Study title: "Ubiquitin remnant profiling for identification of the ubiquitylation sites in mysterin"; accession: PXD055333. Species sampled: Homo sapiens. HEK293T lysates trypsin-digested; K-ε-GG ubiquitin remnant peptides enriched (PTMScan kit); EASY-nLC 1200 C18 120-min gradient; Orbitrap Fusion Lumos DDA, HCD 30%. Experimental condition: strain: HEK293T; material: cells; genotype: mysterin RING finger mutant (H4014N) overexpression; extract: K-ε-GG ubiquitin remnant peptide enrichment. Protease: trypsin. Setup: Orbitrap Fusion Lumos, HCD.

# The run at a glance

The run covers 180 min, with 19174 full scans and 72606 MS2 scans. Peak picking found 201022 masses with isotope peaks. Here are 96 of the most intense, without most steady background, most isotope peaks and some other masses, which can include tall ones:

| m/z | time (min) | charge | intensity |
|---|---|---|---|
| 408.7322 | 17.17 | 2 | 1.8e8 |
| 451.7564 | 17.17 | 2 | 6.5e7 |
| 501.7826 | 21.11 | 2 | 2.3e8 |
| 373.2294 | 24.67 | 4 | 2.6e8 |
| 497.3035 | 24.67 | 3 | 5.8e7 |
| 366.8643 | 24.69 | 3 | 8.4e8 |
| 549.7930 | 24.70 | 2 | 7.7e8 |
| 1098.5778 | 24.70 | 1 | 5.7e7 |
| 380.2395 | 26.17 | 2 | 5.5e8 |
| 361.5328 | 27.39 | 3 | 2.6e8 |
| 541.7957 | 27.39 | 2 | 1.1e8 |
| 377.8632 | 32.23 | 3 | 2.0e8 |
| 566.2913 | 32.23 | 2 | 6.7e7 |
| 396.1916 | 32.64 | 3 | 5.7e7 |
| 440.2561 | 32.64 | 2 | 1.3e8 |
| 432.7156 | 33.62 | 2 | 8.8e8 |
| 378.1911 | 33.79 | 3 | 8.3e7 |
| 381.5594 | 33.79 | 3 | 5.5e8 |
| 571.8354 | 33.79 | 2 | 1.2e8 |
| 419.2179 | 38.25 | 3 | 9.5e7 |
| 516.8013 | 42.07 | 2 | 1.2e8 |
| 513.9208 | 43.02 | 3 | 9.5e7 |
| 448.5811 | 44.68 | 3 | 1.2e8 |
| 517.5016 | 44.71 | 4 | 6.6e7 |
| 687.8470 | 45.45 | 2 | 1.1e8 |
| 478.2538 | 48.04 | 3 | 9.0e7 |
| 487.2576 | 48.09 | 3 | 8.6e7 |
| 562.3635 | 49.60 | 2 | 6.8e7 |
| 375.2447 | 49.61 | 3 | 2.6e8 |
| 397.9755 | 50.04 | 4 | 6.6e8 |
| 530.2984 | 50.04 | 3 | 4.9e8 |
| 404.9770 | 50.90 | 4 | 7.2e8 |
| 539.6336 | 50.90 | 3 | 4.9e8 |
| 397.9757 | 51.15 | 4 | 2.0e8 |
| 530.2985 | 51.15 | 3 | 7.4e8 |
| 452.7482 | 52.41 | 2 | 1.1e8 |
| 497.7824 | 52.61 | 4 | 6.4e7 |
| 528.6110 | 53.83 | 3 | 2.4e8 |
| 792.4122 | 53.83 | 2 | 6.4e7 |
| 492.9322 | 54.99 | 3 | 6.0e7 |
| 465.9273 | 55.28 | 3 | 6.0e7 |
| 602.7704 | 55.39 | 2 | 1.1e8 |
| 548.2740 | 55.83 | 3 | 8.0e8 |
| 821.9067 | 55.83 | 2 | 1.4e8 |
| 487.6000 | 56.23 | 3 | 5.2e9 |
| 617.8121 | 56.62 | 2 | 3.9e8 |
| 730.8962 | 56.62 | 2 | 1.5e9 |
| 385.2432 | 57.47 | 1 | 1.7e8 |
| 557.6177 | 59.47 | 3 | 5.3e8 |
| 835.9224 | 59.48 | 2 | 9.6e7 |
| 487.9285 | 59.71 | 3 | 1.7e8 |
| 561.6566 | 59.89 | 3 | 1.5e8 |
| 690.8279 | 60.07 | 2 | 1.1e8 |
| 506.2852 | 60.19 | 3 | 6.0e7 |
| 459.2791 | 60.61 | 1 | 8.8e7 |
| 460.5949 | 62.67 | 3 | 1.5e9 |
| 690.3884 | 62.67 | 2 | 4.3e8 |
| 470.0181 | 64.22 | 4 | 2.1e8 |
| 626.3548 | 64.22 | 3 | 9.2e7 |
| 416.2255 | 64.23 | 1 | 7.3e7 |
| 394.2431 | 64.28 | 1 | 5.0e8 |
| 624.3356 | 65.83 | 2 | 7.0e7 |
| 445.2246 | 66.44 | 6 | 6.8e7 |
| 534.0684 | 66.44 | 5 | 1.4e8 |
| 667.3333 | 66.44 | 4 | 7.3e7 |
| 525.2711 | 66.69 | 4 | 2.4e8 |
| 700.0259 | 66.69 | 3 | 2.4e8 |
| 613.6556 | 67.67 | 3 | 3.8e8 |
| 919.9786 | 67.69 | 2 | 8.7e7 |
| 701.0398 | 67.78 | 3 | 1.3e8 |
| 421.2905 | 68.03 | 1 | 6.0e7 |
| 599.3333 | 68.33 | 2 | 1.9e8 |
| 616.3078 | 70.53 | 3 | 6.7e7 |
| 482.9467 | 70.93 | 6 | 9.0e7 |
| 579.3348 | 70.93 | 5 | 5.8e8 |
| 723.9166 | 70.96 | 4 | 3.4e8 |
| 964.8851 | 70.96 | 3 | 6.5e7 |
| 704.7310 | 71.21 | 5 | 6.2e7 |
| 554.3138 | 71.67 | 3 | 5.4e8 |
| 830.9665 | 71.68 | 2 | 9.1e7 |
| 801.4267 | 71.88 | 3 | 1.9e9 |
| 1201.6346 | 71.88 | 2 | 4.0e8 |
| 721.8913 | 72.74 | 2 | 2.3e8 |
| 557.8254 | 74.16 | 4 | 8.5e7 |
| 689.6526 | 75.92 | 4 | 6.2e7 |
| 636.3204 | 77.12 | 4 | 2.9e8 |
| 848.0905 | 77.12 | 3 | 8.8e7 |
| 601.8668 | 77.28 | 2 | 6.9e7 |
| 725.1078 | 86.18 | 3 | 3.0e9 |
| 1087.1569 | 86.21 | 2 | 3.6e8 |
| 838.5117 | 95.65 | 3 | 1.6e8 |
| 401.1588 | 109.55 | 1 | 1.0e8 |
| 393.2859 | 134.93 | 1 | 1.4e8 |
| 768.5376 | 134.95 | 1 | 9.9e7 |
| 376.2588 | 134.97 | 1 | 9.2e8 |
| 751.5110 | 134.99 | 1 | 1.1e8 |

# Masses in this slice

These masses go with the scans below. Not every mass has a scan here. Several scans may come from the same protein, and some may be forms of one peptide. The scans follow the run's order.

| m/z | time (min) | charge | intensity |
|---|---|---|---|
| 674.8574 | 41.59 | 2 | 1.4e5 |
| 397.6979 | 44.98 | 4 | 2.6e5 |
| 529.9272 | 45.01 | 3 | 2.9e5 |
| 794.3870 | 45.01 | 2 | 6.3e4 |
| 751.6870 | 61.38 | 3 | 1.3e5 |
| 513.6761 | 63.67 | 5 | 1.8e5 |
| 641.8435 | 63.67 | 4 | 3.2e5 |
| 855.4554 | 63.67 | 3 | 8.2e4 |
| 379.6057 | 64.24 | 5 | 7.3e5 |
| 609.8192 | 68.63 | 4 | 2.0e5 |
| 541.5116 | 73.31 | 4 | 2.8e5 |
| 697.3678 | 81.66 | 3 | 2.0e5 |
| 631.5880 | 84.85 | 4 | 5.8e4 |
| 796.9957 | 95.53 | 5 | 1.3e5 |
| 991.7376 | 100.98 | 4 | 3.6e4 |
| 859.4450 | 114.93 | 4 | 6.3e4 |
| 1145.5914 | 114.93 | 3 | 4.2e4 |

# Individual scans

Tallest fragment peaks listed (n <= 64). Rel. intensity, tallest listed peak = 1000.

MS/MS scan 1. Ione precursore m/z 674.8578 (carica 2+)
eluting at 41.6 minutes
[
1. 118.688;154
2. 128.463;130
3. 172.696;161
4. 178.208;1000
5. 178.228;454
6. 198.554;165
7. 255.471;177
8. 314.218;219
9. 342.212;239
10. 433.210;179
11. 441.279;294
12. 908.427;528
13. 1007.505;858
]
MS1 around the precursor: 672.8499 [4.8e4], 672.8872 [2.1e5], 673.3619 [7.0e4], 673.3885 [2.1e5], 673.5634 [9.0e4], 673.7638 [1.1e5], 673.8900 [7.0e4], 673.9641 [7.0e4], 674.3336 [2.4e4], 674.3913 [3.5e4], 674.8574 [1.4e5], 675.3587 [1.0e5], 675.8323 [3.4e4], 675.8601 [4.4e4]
Ranked matches:
1) K[GG]VVGC[Carbamidomethyl]SC[Carbamidomethyl]VVVK 0.60
From: Small ribosomal subunit protein eS12 (RPS12, P25398), if the peptide is right
What each peak is:
314.22  a2
342.21  b2
441.28  b3
908.43  y8
1007.51  y9

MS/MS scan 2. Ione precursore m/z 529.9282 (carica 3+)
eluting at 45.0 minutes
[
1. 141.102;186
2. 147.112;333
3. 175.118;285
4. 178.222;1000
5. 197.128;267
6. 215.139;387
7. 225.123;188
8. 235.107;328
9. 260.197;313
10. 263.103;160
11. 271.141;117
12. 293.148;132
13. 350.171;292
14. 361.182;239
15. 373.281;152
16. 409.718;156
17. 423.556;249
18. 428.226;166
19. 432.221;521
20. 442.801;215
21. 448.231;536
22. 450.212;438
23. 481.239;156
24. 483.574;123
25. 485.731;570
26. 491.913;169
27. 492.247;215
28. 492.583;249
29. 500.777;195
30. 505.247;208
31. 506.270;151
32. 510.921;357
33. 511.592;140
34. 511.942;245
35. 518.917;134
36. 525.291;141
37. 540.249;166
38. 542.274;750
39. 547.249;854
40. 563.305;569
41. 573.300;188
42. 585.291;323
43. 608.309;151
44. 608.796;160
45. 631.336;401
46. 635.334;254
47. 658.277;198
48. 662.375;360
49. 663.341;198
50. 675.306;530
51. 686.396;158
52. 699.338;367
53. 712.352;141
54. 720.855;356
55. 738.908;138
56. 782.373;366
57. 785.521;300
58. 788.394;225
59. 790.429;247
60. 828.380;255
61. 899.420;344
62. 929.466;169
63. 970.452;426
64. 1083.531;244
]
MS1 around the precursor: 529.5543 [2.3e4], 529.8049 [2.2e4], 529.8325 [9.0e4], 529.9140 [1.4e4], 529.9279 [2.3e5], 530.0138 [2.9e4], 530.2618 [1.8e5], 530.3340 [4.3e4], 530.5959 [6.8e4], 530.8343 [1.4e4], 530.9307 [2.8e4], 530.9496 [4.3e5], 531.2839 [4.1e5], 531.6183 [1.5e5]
Ranked matches:
1) FDK[GG]LAAENHC[Carbamidomethyl]LR 0.99
From: Adenylate cyclase type 6 (ADCY6, O43306) (or a close relative)
What each peak is:
175.12  y1
235.11  a2
263.10  b2
293.15  y4^2
350.17  y5^2
448.23  y3
450.21  y7^2
485.73  y8^2
505.25  b3
542.27  y9^2
585.29  y4
663.34  y10^2
699.34  y5
712.35  y11-NH3^2
720.86  y11^2
828.38  y6
899.42  y7
970.45  y8
1083.53  y9

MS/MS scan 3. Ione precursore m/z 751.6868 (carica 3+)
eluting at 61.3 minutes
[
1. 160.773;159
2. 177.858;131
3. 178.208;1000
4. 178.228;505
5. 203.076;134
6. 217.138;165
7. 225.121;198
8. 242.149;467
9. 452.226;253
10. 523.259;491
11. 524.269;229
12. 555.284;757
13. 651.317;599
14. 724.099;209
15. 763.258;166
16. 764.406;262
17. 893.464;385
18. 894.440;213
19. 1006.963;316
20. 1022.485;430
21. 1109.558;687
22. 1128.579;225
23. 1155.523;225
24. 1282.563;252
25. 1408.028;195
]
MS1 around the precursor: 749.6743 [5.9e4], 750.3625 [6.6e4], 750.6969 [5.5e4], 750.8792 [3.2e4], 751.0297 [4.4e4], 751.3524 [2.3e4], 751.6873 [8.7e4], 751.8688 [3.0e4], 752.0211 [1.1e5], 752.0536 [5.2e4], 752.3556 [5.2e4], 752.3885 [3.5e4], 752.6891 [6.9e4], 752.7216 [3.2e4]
Ranked matches:
1) LQATGEK[GG]EEMEELQAYNR 0.90
From: Adenylate cyclase type 6 (ADCY6, O43306)
What each peak is:
225.12  b2-NH3
242.15  b2
452.23  y3
523.26  y4
651.32  y5
764.41  y6
1022.49  y8
1282.56  y10

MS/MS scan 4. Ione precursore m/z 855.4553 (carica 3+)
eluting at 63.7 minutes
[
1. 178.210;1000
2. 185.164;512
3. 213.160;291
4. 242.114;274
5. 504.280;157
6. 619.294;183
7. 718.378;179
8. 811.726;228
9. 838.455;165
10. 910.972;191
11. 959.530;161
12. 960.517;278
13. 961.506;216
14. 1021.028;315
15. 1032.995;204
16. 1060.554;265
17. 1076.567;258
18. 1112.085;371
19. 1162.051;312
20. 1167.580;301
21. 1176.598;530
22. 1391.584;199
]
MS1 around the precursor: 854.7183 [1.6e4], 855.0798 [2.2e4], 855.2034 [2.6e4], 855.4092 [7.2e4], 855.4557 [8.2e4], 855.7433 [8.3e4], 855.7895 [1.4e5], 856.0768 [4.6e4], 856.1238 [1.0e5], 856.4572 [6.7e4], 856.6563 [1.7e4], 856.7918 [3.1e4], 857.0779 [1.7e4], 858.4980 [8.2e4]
Ranked matches:
1) LVEALC[Carbamidomethyl]AEHQINLIK[GG]VDDNKK 0.90
From: Small ribosomal subunit protein eS12 (RPS12, P25398)
What each peak is:
185.16  a2
213.16  b2
504.28  y4
718.38  y6
960.52  y7
1076.57  y17^2
1112.09  y18^2
1167.58  y19-H2O^2
1176.60  y19^2

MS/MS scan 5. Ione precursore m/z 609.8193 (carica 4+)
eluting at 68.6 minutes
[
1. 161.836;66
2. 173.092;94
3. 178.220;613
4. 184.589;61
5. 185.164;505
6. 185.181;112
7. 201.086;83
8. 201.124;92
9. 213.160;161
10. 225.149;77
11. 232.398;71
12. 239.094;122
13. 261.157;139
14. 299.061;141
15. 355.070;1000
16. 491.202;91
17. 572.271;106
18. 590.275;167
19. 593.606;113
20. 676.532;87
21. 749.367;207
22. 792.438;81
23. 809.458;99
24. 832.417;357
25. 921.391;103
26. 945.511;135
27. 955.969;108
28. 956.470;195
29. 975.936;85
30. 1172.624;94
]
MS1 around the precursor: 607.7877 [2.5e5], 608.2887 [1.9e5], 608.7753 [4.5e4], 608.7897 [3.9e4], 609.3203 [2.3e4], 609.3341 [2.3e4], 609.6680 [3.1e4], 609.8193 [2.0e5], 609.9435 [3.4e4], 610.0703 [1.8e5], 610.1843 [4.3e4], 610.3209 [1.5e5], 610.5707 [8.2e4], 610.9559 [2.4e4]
Compared with scan 4, the neutral mass is about 128.10 Da lighter. The peaks in common include scan 4's b2. Shifted by that mass: that scan's y6 to 590.28 (y5 here), y7 to 832.42 (y6 here).
Ranked matches:
1) LVEALC[Carbamidomethyl]AEHQINLIK[GG]VDDNK 0.90
From: Small ribosomal subunit protein eS12 (RPS12, P25398)
What each peak is:
185.16  a2
213.16  b2
261.16  y2
491.20  y4
572.27  y5-H2O
590.28  y5
832.42  y6
945.51  y7
955.97  y15^2
956.47  y15^2 isotope
1172.62  y9

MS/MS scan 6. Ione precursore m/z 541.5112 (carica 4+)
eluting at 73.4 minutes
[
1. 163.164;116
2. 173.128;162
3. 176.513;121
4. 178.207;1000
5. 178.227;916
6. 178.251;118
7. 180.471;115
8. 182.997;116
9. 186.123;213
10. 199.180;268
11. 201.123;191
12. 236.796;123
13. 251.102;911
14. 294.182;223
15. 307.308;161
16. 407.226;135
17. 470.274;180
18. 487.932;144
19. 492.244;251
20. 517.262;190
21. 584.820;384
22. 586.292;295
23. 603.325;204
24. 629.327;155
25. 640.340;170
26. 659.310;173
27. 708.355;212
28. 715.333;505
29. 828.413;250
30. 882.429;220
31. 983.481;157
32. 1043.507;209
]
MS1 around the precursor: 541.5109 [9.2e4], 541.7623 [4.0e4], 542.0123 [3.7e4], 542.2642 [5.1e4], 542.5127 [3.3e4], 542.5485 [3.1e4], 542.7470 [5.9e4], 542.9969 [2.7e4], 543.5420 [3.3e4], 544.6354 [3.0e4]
Ranked matches:
1) DYGK[GG]ESQAKDVIEEYFK 0.55
2) DYGKESQAK[GG]DVIEEYFK 0.35
The fragments leave the site open.
From: Small ribosomal subunit protein eS12 (RPS12, P25398)
What each peak is (top candidate):
251.10  a2
294.18  y2
586.29  y4
659.31  b11-H2O^2
715.33  y5
828.41  y6

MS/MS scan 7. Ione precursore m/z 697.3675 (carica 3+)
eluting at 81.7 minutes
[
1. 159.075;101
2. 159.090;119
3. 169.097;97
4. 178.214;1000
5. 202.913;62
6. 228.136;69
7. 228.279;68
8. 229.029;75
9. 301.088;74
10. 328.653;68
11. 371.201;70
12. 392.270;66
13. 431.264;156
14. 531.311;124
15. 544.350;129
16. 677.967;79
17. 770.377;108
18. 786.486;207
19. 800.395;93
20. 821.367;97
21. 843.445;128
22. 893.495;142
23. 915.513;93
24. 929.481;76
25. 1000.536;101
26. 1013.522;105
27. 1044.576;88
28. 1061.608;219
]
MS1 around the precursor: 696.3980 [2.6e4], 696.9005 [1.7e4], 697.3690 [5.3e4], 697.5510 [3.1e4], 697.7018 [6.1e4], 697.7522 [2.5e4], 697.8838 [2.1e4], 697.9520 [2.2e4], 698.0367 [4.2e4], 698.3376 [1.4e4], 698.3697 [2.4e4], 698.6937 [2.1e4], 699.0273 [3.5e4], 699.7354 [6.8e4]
Ranked matches:
1) EATQPEPIYAESTKRK[GG]K 0.30
2) EATQPEPIYAESTK[GG]RKK 0.25
The fragments leave the site open.
From: Inactive tyrosine-protein kinase PRAG1 (PRAG1, Q86YV5), if the peptide is right
What each peak is (top candidate):
431.26  y6^2
531.31  y8^2
1044.58  y8-NH3
1061.61  y8

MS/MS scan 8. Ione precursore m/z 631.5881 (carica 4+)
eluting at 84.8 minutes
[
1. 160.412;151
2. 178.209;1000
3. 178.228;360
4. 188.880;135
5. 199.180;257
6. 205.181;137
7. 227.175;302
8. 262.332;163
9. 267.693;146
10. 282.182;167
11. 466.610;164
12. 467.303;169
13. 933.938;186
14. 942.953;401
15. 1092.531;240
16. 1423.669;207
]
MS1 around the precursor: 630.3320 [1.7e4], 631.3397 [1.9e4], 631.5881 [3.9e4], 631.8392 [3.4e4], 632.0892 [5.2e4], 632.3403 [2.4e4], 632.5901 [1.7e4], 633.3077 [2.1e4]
Ranked matches:
1) LLLSVLPQHVAMEMK[GG]EDINTK 0.55
2) LLLSVLPQHVAMEMKEDINTK[GG] 0.05
The fragments leave the site open.
From: Adenylate cyclase type 6 (ADCY6, O43306), if the peptide is right
What each peak is (top candidate):
199.18  a2
227.18  b2
933.94  y15-H2O^2
942.95  y15^2
1092.53  y8
1423.67  y11

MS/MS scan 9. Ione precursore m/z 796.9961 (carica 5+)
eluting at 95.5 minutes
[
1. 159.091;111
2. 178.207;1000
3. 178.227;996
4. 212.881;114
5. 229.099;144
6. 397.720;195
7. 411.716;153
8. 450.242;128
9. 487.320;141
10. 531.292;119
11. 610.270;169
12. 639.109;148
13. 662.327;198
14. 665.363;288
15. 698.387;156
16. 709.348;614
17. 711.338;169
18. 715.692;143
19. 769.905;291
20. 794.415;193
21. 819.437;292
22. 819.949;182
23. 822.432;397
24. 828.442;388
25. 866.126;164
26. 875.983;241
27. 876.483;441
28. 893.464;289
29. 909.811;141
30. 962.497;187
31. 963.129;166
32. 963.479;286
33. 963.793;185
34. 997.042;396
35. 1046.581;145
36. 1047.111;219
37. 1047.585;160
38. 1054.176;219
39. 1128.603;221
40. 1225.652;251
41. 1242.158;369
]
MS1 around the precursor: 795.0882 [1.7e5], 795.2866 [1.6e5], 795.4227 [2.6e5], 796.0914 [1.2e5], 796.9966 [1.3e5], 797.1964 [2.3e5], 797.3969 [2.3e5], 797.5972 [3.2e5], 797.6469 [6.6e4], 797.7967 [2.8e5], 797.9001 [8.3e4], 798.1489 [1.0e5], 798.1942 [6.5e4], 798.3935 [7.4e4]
Ranked matches:
1) QAHLC[Carbamidomethyl]VLASNC[Carbamidomethyl]DEPMYVK[GG]LVEALC[Carbamidomethyl]AEHQINLIK 0.90
From: Small ribosomal subunit protein eS12 (RPS12, P25398)
What each peak is:
229.10  PM internal
411.72  b7^2
450.24  b4
487.32  y4
610.27  b5
709.35  b6
769.91  y13^2
819.44  y14^2
822.43  b7
828.44  y20^3
875.98  y15^2
876.48  y15^2 isotope
893.46  b8
909.81  y22^3
962.50  b9-H2O
963.13  y23^3
963.48  b9-NH3
997.04  y16^2
1046.58  y17^2
1047.59  y9-H2O
1225.65  y10
1242.16  y20^2

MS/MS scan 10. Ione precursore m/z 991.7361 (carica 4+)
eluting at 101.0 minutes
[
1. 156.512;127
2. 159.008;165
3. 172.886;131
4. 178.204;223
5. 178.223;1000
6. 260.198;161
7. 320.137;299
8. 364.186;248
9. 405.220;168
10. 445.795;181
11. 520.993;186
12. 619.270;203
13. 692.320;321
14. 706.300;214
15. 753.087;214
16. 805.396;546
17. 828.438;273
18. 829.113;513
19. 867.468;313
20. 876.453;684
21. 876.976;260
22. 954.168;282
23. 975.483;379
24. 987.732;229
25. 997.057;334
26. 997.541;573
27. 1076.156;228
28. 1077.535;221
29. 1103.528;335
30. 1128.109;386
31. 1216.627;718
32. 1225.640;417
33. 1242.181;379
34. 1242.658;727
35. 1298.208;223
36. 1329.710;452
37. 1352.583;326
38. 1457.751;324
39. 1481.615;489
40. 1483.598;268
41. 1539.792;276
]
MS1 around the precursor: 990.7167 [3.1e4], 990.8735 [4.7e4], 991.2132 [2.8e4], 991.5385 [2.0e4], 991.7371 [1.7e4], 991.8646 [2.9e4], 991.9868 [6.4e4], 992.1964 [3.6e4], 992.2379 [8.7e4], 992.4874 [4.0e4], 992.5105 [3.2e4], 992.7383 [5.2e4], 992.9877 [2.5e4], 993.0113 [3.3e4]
Compared with scan 9, the neutral mass is about 17.03 Da lighter. The peaks in common include scan 9's y10, y16^2, y20^2 and y20^3. Shifted by that mass: scan 9's b6 to 692.32, b7 to 805.40, b8 to 876.45.
Ranked matches:
1) [Gln->pyro-Glu]-QAHLC[Carbamidomethyl]VLASNC[Carbamidomethyl]DEPMYVK[GG]LVEALC[Carbamidomethyl]AEHQINLIK 0.90
From: Small ribosomal subunit protein eS12 (RPS12, P25398)
What each peak is:
260.20  y2
320.14  b3
619.27  b11^2
692.32  b6
805.40  b7
828.44  y20^3
867.47  y15-NH3^2
876.45  b8
997.06  y16^2
1077.54  b10
1128.11  y18^2
1225.64  y10
1242.18  y20^2
1352.58  b12
1481.62  b13

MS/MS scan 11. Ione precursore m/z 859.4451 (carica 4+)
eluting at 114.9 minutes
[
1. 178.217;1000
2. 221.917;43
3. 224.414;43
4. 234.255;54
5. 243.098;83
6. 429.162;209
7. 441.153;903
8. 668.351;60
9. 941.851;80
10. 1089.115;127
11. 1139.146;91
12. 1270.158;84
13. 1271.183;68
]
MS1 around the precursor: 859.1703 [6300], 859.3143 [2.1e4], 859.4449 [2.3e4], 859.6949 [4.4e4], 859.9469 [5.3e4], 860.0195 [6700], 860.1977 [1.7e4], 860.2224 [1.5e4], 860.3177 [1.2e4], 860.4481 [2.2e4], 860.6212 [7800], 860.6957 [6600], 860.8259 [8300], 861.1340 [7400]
Ranked matches:
1) [Acetyl]-AEEGIAAGGVM[Oxidation]DVNTALQEVLK[GG]TALIHDGLAR 0.60
From: Small ribosomal subunit protein eS12 (RPS12, P25398), if the peptide is right
What each peak is:
243.10  b2
429.16  b4
668.35  y6
1089.12  y19^2

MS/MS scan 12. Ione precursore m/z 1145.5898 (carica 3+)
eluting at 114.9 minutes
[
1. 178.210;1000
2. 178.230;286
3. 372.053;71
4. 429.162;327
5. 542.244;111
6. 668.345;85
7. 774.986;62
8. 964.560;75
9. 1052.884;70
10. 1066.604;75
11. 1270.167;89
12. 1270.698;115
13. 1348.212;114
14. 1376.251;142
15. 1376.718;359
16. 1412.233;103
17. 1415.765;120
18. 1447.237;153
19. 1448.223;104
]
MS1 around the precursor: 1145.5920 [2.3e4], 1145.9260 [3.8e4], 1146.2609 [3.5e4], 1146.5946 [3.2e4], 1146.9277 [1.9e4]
Ranked matches:
1) [Acetyl]-AEEGIAAGGVM[Oxidation]DVNTALQEVLK[GG]TALIHDGLAR 0.60
From: Small ribosomal subunit protein eS12 (RPS12, P25398), if the peptide is right
What each peak is:
429.16  b4
542.24  b5
668.35  y6
1066.60  y10
1376.25  y25^2
1447.24  y27^2

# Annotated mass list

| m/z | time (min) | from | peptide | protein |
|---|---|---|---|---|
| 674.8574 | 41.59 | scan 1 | K[GG]VVGC[Carbamidomethyl]SC[Carbamidomethyl]VVVK (uncertain) | RPS12, if the peptide is right |
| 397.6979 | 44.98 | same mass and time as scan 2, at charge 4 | FDK[GG]LAAENHC[Carbamidomethyl]LR | ADCY6 (or a close relative) |
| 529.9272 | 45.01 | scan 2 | FDK[GG]LAAENHC[Carbamidomethyl]LR | ADCY6 (or a close relative) |
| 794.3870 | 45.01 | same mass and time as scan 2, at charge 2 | FDK[GG]LAAENHC[Carbamidomethyl]LR | ADCY6 (or a close relative) |
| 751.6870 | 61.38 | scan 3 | LQATGEK[GG]EEMEELQAYNR | ADCY6 |
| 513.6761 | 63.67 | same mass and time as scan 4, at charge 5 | LVEALC[Carbamidomethyl]AEHQINLIK[GG]VDDNKK | RPS12 |
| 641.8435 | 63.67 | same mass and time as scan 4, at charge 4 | LVEALC[Carbamidomethyl]AEHQINLIK[GG]VDDNKK | RPS12 |
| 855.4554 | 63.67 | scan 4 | LVEALC[Carbamidomethyl]AEHQINLIK[GG]VDDNKK | RPS12 |
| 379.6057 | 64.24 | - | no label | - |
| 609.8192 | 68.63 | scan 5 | LVEALC[Carbamidomethyl]AEHQINLIK[GG]VDDNK | RPS12 |
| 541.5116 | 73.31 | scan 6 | DYGK[GG]ESQAKDVIEEYFK (site uncertain) | RPS12 |
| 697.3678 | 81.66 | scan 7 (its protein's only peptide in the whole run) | EATQPEPIYAESTKRK[GG]K (only a guess) | PRAG1, if the peptide is right (rests on one peptide) |
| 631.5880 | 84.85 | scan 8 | LLLSVLPQHVAMEMK[GG]EDINTK (uncertain) | ADCY6, if the peptide is right |
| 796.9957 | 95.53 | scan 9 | QAHLC[Carbamidomethyl]VLASNC[Carbamidomethyl]DEPMYVK[GG]LVEALC[Carbamidomethyl]AEHQINLIK | RPS12 |
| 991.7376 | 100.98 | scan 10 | [Gln->pyro-Glu]-QAHLC[Carbamidomethyl]VLASNC[Carbamidomethyl]DEPMYVK[GG]LVEALC[Carbamidomethyl]AEHQINLIK | RPS12 |
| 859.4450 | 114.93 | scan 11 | [Acetyl]-AEEGIAAGGVM[Oxidation]DVNTALQEVLK[GG]TALIHDGLAR (uncertain) | RPS12, if the peptide is right |
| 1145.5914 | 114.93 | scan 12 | [Acetyl]-AEEGIAAGGVM[Oxidation]DVNTALQEVLK[GG]TALIHDGLAR (uncertain) | RPS12, if the peptide is right |

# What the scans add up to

- Scans 2 and 3: 2 peptides of Adenylate cyclase type 6 (ADCY6, O43306). These scans cover residues 411-422 and 928-945 of its 1168 residues. 1 of the peptides could also come from a close relative. Scan 8 may belong here too.
- Scans 4, 5, 6, 9 and 10: 4 peptides of Small ribosomal subunit protein eS12 (RPS12, P25398). These scans cover residues 46-84 and 113-129 of its 132 residues. Scans 1, 11 and 12 may belong here too.